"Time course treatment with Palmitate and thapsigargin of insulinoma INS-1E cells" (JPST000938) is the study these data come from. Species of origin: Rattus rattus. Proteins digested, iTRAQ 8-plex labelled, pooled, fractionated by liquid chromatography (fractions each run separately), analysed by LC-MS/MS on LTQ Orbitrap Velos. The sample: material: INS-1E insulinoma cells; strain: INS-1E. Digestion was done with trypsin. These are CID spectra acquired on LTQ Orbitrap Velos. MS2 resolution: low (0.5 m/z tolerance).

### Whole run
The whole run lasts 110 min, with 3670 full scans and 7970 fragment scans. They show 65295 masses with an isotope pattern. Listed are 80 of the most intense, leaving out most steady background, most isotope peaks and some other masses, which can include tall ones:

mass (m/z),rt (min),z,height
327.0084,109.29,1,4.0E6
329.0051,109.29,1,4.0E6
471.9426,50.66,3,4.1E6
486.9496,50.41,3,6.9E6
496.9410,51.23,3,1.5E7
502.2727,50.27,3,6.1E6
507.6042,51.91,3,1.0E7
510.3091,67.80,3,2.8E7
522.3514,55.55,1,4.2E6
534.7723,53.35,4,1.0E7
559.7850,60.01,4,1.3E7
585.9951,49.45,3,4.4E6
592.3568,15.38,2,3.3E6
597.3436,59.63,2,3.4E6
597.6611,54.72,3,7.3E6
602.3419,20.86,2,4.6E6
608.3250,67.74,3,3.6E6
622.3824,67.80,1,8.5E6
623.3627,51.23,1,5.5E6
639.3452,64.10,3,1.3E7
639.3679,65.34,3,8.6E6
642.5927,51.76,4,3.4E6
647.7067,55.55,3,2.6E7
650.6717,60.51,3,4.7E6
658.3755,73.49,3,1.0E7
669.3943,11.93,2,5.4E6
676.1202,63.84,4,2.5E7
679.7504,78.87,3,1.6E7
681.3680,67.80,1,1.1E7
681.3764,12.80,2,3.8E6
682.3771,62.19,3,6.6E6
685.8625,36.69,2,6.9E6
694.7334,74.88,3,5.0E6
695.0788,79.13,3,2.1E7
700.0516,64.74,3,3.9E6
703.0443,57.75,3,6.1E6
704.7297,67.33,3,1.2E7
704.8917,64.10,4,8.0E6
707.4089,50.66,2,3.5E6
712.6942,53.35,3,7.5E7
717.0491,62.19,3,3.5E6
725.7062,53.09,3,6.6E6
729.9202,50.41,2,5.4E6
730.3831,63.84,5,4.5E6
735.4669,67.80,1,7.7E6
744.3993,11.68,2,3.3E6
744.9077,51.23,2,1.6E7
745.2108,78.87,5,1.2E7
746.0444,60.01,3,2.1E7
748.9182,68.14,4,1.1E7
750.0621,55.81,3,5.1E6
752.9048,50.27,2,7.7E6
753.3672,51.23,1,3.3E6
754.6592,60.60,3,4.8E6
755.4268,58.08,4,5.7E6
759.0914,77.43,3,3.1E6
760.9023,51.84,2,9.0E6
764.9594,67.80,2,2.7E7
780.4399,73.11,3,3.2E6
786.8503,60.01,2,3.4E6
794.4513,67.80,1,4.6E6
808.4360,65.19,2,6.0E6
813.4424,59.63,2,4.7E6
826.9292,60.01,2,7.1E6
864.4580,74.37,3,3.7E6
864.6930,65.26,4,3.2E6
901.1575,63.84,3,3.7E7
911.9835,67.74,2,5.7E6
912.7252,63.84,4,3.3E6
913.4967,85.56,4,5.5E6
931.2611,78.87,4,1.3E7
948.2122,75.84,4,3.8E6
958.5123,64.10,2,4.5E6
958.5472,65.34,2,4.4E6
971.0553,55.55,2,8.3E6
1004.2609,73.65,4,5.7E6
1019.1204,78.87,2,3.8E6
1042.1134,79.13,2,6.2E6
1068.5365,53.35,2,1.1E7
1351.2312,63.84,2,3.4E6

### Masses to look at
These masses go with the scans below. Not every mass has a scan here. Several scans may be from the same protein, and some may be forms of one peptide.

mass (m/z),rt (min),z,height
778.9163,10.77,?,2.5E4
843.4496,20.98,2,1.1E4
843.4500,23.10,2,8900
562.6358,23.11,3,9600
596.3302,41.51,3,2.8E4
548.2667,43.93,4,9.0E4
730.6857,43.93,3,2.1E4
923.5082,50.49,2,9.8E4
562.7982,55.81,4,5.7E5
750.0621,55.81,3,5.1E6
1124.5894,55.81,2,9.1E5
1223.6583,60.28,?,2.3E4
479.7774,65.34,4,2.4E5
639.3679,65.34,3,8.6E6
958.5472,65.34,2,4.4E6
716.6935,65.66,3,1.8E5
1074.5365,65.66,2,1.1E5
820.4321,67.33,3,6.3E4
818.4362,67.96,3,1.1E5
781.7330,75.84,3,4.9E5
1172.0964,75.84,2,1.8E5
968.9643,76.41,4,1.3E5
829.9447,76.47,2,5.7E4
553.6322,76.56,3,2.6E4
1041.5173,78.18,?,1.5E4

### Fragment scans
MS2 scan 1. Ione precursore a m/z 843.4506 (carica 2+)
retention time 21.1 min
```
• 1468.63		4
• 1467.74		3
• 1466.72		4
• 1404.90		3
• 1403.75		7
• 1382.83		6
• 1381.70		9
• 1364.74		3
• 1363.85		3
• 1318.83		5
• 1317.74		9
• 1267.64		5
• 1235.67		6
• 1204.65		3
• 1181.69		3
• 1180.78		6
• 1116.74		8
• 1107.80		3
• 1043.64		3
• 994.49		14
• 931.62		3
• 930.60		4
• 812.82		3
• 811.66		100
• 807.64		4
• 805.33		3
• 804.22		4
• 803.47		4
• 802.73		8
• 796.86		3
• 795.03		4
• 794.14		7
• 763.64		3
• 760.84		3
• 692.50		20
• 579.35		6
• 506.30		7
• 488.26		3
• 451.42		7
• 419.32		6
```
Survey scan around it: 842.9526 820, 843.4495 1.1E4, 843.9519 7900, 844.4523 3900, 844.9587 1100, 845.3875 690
Explained peaks: [(451.42, "y1 +K(+304.21)"), (579.35, "y3 +GA"), (692.50, "y4 +L"), (807.64, "y5 +D"), (1180.78, "y8 +PM(+15.99)E"), (1267.64, "y9 +S"), (419.32, "b1 +(+304.21)-N"), (506.30, "b2 +S"), (994.49, "b6"), (1235.67, "b9 +LGA"), (488.26, "b2-H2O"), (1181.69, "y8 isotope")]
What it could be:
#1 (+304.21)-NSPM(+15.99)EDLGAK(+304.21)	99%

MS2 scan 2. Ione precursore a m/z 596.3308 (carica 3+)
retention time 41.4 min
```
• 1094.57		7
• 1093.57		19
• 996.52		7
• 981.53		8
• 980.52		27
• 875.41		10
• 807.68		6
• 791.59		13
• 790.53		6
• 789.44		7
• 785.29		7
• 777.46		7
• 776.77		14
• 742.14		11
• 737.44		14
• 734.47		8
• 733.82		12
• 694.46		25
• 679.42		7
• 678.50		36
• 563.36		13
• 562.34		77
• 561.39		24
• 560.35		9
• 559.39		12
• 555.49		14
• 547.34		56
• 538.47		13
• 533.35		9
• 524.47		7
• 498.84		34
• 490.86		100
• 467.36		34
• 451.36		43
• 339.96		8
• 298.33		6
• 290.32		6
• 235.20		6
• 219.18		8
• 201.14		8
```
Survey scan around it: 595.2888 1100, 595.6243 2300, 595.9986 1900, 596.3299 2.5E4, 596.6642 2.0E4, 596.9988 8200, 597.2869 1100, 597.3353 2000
Explained peaks: [(451.36, "y1 +K(+304.21)"), (789.44, "y4-NH3"), (734.47, "b4-H2O"), (562.34, "b2-H2O or y2-H2O")]
What it could be:
#1 (+304.21)-FQDGDNILEK(+304.21)	90%

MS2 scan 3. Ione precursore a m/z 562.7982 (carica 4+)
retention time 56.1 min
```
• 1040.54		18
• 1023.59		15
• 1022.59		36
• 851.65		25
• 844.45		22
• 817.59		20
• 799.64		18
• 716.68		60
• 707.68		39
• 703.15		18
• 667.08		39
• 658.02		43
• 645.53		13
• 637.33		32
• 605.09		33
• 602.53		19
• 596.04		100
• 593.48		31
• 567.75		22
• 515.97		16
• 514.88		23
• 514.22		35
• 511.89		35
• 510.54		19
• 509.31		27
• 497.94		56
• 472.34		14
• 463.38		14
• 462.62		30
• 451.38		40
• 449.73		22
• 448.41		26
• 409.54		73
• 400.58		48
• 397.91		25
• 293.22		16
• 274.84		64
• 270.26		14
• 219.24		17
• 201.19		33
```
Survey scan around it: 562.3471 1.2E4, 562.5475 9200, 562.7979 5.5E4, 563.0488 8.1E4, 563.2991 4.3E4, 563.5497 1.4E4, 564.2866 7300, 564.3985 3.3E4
Explained peaks: [(451.38, "y1 +K(+304.21)"), (274.84, "y2^2 +P"), (817.59, "y5 +PAT"), (409.54, "y5^2"), (605.09, "y8^2 +YEV"), (703.15, "y10^2 +PV"), (509.31, "b2 +(+304.21)-GM(+15.99)"), (844.45, "b5 +YDG"), (1040.54, "b7 +PV"), (602.53, "b8^2 +Y"), (667.08, "b9^2 +E"), (716.68, "b10^2 +V"), (799.64, "y5-H2O"), (645.53, "y9-H2O^2"), (511.89, "b7-H2O^2"), (593.48, "b8-H2O^2"), (658.02, "b9-H2O^2"), (707.68, "b10-H2O^2")]
What it could be:
#1 (+304.21)-GM(+15.99)YDGPVYEVPATPK(+304.21)	90%

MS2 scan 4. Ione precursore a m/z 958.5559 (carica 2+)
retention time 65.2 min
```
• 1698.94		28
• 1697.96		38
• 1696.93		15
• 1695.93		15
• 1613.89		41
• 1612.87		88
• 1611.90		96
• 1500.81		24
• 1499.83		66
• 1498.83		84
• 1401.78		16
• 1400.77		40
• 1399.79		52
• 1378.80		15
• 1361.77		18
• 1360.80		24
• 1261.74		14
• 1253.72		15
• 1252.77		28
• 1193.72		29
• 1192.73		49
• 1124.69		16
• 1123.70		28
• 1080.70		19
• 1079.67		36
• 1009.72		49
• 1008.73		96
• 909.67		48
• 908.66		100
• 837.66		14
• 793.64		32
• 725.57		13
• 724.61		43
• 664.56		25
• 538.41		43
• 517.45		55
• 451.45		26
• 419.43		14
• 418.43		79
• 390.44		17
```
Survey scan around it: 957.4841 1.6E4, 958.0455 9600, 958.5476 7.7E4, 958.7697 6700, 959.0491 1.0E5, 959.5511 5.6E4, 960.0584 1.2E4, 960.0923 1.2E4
Explained peaks: [(451.45, "y1 +K(+304.21)"), (538.41, "y2 +S"), (724.61, "y4 +SV"), (837.66, "y5 +I"), (1008.73, "y7 +GN"), (1123.70, "y8 +D"), (1252.77, "y9 +E"), (1399.79, "y10 +F"), (1498.83, "y11 +V"), (418.43, "b1 +(+304.21)-I"), (517.45, "b2 +V"), (664.56, "b3 +F"), (793.64, "b4 +E"), (908.66, "b5 +D"), (1079.67, "b7 +GN"), (1192.73, "b8 +I"), (1378.80, "b10 +SV"), (1261.74, "b9-H2O"), (1360.80, "b10-H2O"), (390.44, "a1"), (419.43, "b1 isotope"), (725.57, "y4 isotope"), (909.67, "b5 isotope"), (1009.72, "y7 isotope"), (1080.70, "b7 isotope"), (1124.69, "y8 isotope"), (1193.72, "b8 isotope"), (1253.72, "y9 isotope"), (1361.77, "b10-H2O isotope"), (1400.77, "y10 isotope"), (1499.83, "y11 isotope")]
What it could be:
#1 (+304.21)-IVFEDGNISVSK(+304.21)	90%

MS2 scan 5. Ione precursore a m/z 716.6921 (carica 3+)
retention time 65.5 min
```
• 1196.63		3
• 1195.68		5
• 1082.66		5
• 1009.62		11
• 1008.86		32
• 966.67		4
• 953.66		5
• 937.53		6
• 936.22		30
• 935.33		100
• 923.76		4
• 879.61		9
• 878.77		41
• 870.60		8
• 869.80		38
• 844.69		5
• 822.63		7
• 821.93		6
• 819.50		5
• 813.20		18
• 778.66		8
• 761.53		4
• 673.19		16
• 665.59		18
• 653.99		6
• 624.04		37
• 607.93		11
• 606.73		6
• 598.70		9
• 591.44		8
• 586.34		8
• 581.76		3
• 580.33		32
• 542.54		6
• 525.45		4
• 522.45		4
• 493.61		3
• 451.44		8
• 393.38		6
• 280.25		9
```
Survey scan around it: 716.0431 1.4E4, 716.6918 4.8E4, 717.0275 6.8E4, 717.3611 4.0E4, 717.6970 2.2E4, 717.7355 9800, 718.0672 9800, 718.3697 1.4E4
Explained peaks: [(280.25, "y2 +FN"), (393.38, "y3 +L"), (819.50, "y7"), (451.44, "b5^2"), (607.93, "b8^2 +ANQ"), (665.59, "b9^2 +D"), (778.66, "b11^2 +PE"), (821.93, "b12^2 +S"), (878.77, "b13^2 +I"), (935.33, "b14^2 +L"), (1008.86, "b15^2 +F"), (869.80, "b13-H2O^2 or b13-NH3^2")]
What it could be:
#1 (+304.21)-HIAQM(+15.99)ANQDPESILFN	99%

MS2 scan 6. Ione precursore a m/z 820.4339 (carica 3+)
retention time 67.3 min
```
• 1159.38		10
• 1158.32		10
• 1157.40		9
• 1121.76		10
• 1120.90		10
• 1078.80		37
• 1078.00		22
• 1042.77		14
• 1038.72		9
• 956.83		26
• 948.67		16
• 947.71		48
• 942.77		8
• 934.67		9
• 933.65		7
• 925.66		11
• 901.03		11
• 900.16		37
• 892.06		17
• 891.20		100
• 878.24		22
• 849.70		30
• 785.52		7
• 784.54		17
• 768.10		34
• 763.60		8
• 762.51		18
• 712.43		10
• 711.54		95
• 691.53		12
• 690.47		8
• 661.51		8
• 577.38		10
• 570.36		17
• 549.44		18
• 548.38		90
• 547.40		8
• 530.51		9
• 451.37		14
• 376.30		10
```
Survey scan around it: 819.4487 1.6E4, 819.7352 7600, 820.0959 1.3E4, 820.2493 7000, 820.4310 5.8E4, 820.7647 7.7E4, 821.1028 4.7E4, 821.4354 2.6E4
Explained peaks: [(451.37, "y1 +K(+304.21)"), (548.38, "y2 +P"), (661.51, "y3 +I"), (762.51, "y4 +T"), (925.66, "y5 +Y"), (1038.72, "y6 +L"), (1042.77, "y15^2"), (376.30, "b1 +(+304.21)-A"), (577.38, "b3 +SN"), (690.47, "b4 +L"), (1121.76, "b8"), (711.54, "b10^2 +YD(+21.98)"), (768.10, "b11^2 +L"), (849.70, "b12^2 +Y"), (900.16, "b13^2 +T"), (956.83, "b14^2 +I"), (891.20, "b13-H2O^2"), (947.71, "b14-H2O^2"), (549.44, "y2 isotope"), (763.60, "y4 isotope")]
What it could be:
#1 (+304.21)-ASNLENSTYDLYTIPK(+304.21) with a sodium ion in place of a proton (+21.982 Da) (unlocalised)	90%

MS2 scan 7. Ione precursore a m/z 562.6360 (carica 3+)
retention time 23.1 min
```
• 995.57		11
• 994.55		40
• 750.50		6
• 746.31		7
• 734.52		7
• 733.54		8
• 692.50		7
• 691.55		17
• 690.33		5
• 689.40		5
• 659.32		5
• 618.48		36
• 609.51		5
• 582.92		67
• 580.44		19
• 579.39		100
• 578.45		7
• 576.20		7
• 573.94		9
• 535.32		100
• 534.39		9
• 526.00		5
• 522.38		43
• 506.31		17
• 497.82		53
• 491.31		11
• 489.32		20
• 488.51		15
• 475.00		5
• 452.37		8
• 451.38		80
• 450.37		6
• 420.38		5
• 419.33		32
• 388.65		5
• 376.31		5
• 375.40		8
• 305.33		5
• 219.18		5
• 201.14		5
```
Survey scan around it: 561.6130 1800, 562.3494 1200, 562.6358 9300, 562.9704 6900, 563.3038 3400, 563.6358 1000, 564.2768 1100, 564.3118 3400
Same neutral mass as scan 1, at another charge, but 2 min later. Shared peaks include scan 1's b1, b2, b6, y1 and y3.
Explained peaks: [(451.38, "y1 +K(+304.21)"), (522.38, "y2 +A"), (579.39, "y3 +G"), (419.33, "b1 +(+304.21)-N"), (506.31, "b2 +S"), (750.50, "b4 +PM(+15.99)"), (994.55, "b6 +ED"), (497.82, "b6^2"), (582.92, "b8^2 +LG"), (618.48, "b9^2 +A"), (489.32, "b2-NH3"), (573.94, "b8-H2O^2"), (609.51, "b9-H2O^2"), (420.38, "b1 isotope"), (452.37, "y1 isotope"), (580.44, "y3 isotope"), (995.57, "b6 isotope")]
What it could be:
#1 (+304.21)-NSPM(+15.99)EDLGAK(+304.21)	99%

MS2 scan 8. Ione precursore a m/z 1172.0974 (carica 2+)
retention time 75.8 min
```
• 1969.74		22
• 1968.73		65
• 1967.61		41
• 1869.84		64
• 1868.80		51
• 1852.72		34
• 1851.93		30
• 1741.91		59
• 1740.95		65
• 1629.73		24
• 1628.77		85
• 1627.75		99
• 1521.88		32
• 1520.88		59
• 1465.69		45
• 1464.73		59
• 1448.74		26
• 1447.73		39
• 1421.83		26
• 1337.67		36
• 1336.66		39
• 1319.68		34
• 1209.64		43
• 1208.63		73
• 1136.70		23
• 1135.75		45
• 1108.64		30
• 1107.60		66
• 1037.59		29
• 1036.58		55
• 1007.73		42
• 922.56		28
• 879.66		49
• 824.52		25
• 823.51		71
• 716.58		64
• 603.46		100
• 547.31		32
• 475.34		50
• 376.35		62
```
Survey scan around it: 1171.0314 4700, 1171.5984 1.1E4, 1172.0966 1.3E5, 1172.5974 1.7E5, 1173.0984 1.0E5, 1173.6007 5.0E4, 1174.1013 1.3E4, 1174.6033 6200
Explained peaks: [(547.31, "y4"), (823.51, "y6 +FE"), (922.56, "y7 +V"), (1036.58, "y8 +N"), (1107.60, "y9 +A"), (1208.63, "y10 +T"), (1336.66, "y11 +Q"), (1464.73, "y12 +Q"), (1627.75, "y13 +Y"), (1740.95, "y14 +L"), (1868.80, "y15 +Q"), (376.35, "b1 +(+304.21)-A"), (475.34, "b2 +V"), (603.46, "b3 +Q"), (716.58, "b4 +L"), (879.66, "b5 +Y"), (1007.73, "b6 +Q"), (1135.75, "b7 +Q"), (1421.83, "b10 +TAN"), (1520.88, "b11 +V"), (1851.93, "y15-NH3"), (824.52, "y6 isotope"), (1037.59, "y8 isotope"), (1108.64, "y9 isotope"), (1136.70, "b7 isotope"), (1209.64, "y10 isotope"), (1337.67, "y11 isotope"), (1465.69, "y12 isotope"), (1521.88, "b11 isotope"), (1628.77, "y13 isotope"), (1741.91, "y14 isotope"), (1869.84, "y15 isotope")]
What it could be:
#1 (+304.21)-AVQLYQQTANVFENEER	99%

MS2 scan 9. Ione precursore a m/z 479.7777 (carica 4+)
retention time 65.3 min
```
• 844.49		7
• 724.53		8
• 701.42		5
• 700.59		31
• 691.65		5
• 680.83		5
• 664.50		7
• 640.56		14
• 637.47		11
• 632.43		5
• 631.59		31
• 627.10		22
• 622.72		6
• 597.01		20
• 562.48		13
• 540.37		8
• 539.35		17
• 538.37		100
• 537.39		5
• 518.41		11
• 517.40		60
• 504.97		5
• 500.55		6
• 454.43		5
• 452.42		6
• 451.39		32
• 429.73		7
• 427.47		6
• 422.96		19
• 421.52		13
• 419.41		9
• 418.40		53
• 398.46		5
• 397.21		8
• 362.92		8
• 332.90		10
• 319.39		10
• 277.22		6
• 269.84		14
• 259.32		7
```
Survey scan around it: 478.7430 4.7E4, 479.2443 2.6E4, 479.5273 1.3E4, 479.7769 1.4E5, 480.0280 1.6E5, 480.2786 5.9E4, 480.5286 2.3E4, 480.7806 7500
The same neutral mass as scan 4, at another charge and at about the same time. Recurring here: scan 4's b1, b2, b3, y1, y2 and y4.
Explained peaks: [(451.39, "y1 +K(+304.21)"), (538.37, "y2 +S"), (269.84, "y2^2"), (637.47, "y3 +V"), (319.39, "y3^2"), (724.53, "y4 +S"), (362.92, "y4^2"), (504.97, "y7^2 +GNI"), (562.48, "y8^2 +D"), (627.10, "y9^2 +E"), (700.59, "y10^2 +F"), (418.40, "b1 +(+304.21)-I"), (517.40, "b2 +V"), (664.50, "b3 +F"), (332.90, "b3^2"), (597.01, "b8^2"), (640.56, "b9^2 +S"), (631.59, "b9-H2O^2"), (419.41, "b1 isotope"), (452.42, "y1 isotope"), (518.41, "b2 isotope"), (539.35, "y2 isotope")]
What it could be:
#1 (+304.21)-IVFEDGNISVSK(+304.21)	99%

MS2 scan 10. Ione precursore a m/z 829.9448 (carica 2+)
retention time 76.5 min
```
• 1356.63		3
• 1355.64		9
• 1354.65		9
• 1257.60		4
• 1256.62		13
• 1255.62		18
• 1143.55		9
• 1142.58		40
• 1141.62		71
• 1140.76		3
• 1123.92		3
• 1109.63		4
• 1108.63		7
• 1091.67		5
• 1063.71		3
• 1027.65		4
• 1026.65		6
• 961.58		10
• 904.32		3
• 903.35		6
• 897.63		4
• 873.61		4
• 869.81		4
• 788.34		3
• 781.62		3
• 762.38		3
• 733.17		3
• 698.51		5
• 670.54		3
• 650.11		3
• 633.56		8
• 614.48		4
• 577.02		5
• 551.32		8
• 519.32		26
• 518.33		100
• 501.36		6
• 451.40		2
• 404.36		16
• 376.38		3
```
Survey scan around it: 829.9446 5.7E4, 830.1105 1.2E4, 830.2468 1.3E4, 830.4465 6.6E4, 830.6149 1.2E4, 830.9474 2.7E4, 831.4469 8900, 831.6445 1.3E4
Explained peaks: [(518.33, "y4"), (633.56, "y5 +D"), (762.38, "y6 +E"), (961.58, "y8 +QA"), (1108.63, "y9 +F"), (1255.62, "y10 +F"), (404.36, "b1 +(+304.21)-V"), (551.32, "b2 +F"), (698.51, "b3 +F"), (897.63, "b5 +QA"), (1026.65, "b6 +E"), (1141.62, "b7 +D"), (501.36, "y4-NH3"), (1091.67, "y9-NH3"), (376.38, "a1"), (670.54, "a3"), (519.32, "y4 isotope"), (1027.65, "b6 isotope"), (1109.63, "y9 isotope"), (1142.58, "b7 isotope"), (1256.62, "y10 isotope")]
What it could be:
#1 (+304.21)-VFFQAEDPFVR	99%

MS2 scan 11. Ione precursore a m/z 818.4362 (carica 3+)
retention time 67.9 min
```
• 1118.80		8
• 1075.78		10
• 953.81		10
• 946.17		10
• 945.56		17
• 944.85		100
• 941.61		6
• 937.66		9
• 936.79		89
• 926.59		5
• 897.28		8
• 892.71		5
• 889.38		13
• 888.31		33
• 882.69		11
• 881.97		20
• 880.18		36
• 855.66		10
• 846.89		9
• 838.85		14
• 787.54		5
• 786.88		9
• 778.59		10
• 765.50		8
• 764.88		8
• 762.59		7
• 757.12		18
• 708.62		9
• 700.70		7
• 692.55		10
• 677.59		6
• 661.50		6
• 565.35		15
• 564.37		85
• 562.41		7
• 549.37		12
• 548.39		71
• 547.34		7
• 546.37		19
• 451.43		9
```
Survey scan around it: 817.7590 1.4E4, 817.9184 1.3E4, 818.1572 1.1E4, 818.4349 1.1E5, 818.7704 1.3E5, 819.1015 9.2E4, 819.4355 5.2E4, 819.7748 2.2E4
Explained peaks: [(451.43, "y1 +K(+304.21)"), (564.37, "y2 +P(+15.99)"), (677.59, "y3 +I"), (778.59, "y4 +T"), (941.61, "y5 +Y"), (882.69, "y12^2"), (700.70, "b10^2"), (757.12, "b11^2 +L"), (838.85, "b12^2 +Y"), (945.56, "b14^2 +TI"), (546.37, "y2-H2O"), (708.62, "y9-H2O^2"), (880.18, "b13-H2O^2"), (936.79, "b14-H2O^2"), (565.35, "y2 isotope")]
What it could be:
#1 (+304.21)-ASNLENSTYDLYTIP(+15.99)K(+304.21)	40%
#2 none of these	60%

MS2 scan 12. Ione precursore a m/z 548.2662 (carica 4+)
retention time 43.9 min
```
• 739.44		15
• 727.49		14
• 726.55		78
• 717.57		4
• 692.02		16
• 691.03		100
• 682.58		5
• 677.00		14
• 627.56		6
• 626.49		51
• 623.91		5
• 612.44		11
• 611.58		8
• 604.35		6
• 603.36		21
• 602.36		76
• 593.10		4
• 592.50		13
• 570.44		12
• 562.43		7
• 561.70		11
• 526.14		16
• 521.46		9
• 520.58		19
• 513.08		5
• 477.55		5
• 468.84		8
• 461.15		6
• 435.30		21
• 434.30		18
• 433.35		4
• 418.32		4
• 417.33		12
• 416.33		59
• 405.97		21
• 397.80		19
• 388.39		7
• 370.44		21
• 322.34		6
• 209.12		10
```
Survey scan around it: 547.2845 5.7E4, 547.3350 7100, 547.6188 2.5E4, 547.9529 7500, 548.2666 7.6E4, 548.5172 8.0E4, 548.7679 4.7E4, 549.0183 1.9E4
Explained peaks: [(416.33, "y4"), (602.36, "y6 +AD"), (739.44, "y7 +H"), (370.44, "y7^2"), (405.97, "y8^2 +A"), (570.44, "y11^2 +AEE"), (397.80, "b3^2 +(+304.21)-W(+31.99)RD"), (433.35, "b4^2 +A"), (468.84, "b5^2 +A"), (626.49, "b8^2 +DAE"), (691.03, "b9^2 +E"), (726.55, "b10^2 +A"), (592.50, "b13^3 +HAD"), (611.58, "b14^3 +G"), (717.57, "b10-H2O^2"), (417.33, "y4 isotope"), (603.36, "y6 isotope")]
What it could be:
#1 (+304.21)-W(+31.99)RDAADAEEAHADGLAR	85%
#2 none of these	15%

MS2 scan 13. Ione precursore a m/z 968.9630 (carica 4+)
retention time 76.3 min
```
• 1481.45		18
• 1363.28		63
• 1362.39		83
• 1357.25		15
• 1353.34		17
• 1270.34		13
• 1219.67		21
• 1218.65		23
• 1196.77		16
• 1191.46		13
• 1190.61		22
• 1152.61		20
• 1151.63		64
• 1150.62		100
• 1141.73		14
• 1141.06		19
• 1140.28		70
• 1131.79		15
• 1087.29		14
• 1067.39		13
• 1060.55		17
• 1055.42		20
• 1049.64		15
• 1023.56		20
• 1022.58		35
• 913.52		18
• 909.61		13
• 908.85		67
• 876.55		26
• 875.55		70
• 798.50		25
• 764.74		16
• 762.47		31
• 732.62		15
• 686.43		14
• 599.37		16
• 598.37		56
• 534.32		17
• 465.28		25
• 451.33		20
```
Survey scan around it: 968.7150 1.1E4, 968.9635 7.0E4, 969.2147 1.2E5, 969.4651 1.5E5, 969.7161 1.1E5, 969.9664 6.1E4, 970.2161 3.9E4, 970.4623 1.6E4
Explained peaks: [(762.47, "y7"), (1150.62, "y11"), (1362.39, "b24^2"), (598.37, "y6-NH3"), (913.52, "y9-NH3"), (1353.34, "b24-H2O^2"), (599.37, "y6-NH3 isotope"), (1151.63, "y11 isotope")]
What it could be:
#1 (+42.01)-MWGWLWTEAGAQYELENALGIGGFGYPAM(+15.99)AAINAR	55%
#2 none of these	45%

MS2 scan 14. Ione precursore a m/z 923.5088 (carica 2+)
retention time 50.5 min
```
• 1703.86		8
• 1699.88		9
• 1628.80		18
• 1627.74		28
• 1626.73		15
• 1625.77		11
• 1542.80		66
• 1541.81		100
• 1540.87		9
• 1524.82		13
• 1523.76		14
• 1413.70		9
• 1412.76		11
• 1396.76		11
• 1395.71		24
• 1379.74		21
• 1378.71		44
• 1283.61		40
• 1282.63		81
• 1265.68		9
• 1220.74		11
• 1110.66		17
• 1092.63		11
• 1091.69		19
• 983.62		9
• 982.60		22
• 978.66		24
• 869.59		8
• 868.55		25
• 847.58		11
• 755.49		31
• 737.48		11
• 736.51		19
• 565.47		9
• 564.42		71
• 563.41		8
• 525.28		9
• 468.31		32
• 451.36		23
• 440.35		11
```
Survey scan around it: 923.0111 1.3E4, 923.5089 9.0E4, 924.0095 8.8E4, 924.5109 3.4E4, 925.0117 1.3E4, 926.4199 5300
Explained peaks: [(451.36, "y1 +K(+304.21)"), (564.42, "y2 +L"), (736.51, "y4 +GD"), (978.66, "y6 +NQ"), (1091.69, "y7 +L"), (1220.74, "y8 +E"), (1378.71, "y10 +GT"), (468.31, "b1 +(+304.21)-Y"), (525.28, "b2 +G"), (755.49, "b4 +TE"), (868.55, "b5 +L"), (982.60, "b6 +N"), (1110.66, "b7 +Q"), (1282.63, "b9 +GD"), (1395.71, "b10 +L"), (847.58, "y5-NH3"), (1265.68, "b9-NH3"), (440.35, "a1"), (565.47, "y2 isotope"), (869.59, "b5 isotope"), (983.62, "b6 isotope"), (1283.61, "b9 isotope"), (1379.74, "y10 isotope"), (1396.76, "b10 isotope")]
What it could be:
#1 (+304.21)-YGTELNQGDLK(+304.21)	99%

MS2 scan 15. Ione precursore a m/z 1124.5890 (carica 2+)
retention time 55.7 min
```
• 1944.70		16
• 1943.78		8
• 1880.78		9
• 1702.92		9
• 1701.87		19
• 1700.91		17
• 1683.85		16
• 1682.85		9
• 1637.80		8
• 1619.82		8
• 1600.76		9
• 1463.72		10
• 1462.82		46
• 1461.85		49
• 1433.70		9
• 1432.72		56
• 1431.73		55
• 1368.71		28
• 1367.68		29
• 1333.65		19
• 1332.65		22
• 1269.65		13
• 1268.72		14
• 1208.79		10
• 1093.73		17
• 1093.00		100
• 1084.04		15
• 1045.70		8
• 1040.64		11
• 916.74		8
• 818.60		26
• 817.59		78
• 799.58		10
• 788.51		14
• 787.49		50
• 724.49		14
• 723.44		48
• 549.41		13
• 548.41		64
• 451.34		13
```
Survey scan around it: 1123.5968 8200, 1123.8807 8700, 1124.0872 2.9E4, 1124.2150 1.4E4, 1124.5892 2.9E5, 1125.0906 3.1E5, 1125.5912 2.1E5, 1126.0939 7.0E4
The same neutral mass as scan 3, at another charge and at about the same time. Shared peaks include that scan's b7, y1 and y5.
Explained peaks: [(451.34, "y1 +K(+304.21)"), (548.41, "y2 +P"), (817.59, "y5 +PAT"), (916.74, "y6 +V"), (1045.70, "y7 +E"), (1208.79, "y8 +Y"), (1461.85, "y11 +GPV"), (787.49, "b4"), (1040.64, "b7 +GPV"), (1332.65, "b9 +YE"), (1431.73, "b10 +V"), (1700.91, "b13 +PAT"), (799.58, "y5-H2O"), (1682.85, "b13-H2O"), (1683.85, "b13-NH3"), (549.41, "y2 isotope"), (788.51, "b4 isotope"), (818.60, "y5 isotope"), (1333.65, "b9 isotope"), (1432.72, "b10 isotope"), (1462.82, "y11 isotope"), (1701.87, "b13 isotope")]
What it could be:
#1 (+304.21)-GM(+15.99)YDGPVYEVPATPK(+304.21)	99%

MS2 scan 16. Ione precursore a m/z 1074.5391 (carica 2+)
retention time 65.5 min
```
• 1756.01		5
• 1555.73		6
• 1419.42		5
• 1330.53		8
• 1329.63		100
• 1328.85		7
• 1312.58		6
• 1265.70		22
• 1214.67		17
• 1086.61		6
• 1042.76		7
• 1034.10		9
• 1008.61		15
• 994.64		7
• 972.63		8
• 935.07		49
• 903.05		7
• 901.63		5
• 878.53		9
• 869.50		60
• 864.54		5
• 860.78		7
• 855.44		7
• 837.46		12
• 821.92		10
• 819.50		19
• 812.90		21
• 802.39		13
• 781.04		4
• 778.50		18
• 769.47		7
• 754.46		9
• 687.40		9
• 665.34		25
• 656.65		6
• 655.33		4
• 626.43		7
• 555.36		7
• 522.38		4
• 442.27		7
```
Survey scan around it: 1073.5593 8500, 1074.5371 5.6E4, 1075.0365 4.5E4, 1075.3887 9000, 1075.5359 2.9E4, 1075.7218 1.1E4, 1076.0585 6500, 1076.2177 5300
Same neutral mass as scan 5, at another charge and at about the same time. The peaks in common include scan 5's b9^2, b11^2, b12^2, b13^2, b14^2, b15^2 and y7.
Explained peaks: [(819.50, "y7"), (442.27, "b1 +(+304.21)-H"), (555.36, "b2 +I"), (626.43, "b3 +A"), (754.46, "b4 +Q"), (901.63, "b5 +M(+15.99)"), (972.63, "b6 +A"), (1086.61, "b7 +N"), (1214.67, "b8 +Q"), (1329.63, "b9 +D"), (665.34, "b9^2"), (1555.73, "b11 +PE"), (778.50, "b11^2"), (821.92, "b12^2 +S"), (1756.01, "b13 +I"), (878.53, "b13^2"), (935.07, "b14^2 +L"), (1008.61, "b15^2 +F"), (802.39, "y7-NH3"), (1312.58, "b9-NH3"), (812.90, "b12-H2O^2"), (869.50, "b13-H2O^2"), (1330.53, "b9 isotope")]
What it could be:
#1 (+304.21)-HIAQM(+15.99)ANQDPESILFN	99%

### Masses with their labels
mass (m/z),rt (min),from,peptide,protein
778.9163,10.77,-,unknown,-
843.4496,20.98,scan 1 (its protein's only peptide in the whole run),(+304.21)-NSPM(+15.99)EDLGAK(+304.21),Tbc1d9b (rests on one peptide)
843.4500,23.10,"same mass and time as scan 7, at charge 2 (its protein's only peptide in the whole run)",(+304.21)-NSPM(+15.99)EDLGAK(+304.21),Tbc1d9b (rests on one peptide)
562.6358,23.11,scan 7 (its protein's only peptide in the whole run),(+304.21)-NSPM(+15.99)EDLGAK(+304.21),Tbc1d9b (rests on one peptide)
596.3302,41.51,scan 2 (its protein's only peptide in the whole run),(+304.21)-FQDGDNILEK(+304.21),Fem1b (rests on one peptide)
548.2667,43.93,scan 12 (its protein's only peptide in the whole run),(+304.21)-W(+31.99)RDAADAEEAHADGLAR,Pja1 (rests on one peptide)
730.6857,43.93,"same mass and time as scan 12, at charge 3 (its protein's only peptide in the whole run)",(+304.21)-W(+31.99)RDAADAEEAHADGLAR,Pja1 (rests on one peptide)
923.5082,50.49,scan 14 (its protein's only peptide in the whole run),(+304.21)-YGTELNQGDLK(+304.21),Strn3 (rests on one peptide)
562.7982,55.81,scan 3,(+304.21)-GM(+15.99)YDGPVYEVPATPK(+304.21),Crmp1
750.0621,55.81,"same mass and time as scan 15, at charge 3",(+304.21)-GM(+15.99)YDGPVYEVPATPK(+304.21),Crmp1
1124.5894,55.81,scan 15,(+304.21)-GM(+15.99)YDGPVYEVPATPK(+304.21),Crmp1
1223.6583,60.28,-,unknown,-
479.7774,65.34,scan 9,(+304.21)-IVFEDGNISVSK(+304.21),Crmp1
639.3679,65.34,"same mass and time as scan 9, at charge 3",(+304.21)-IVFEDGNISVSK(+304.21),Crmp1
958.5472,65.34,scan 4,(+304.21)-IVFEDGNISVSK(+304.21),Crmp1
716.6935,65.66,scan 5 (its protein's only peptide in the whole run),(+304.21)-HIAQM(+15.99)ANQDPESILFN,Clcn5 (rests on one peptide)
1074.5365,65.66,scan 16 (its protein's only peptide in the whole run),(+304.21)-HIAQM(+15.99)ANQDPESILFN,Clcn5 (rests on one peptide)
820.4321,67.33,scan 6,(+304.21)-ASNLENSTYDLYTIPK(+304.21) with a sodium ion in place of a proton (+21.982 Da); the site is not settled,Copa
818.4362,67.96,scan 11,(+304.21)-ASNLENSTYDLYTIP(+15.99)K(+304.21) (only a guess),"Copa, if the peptide is right"
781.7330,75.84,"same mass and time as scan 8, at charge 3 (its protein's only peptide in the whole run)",(+304.21)-AVQLYQQTANVFENEER,Napg (rests on one peptide)
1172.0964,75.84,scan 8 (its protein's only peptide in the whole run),(+304.21)-AVQLYQQTANVFENEER,Napg (rests on one peptide)
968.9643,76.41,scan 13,(+42.01)-MWGWLWTEAGAQYELENALGIGGFGYPAM(+15.99)AAINAR (uncertain),"Pdia6, if the peptide is right"
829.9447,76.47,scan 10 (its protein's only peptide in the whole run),(+304.21)-VFFQAEDPFVR,Abt1 (rests on one peptide)
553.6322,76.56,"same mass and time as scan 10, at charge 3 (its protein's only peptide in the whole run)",(+304.21)-VFFQAEDPFVR,Abt1 (rests on one peptide)
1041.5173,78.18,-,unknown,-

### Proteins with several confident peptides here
- Scans 3, 4, 9 and 15: 2 peptides of Dihydropyrimidinase-related protein 1 (Crmp1, Q62950, Rattus norvegicus). These scans cover residues 452-463 and 497-511 of its 572 residues.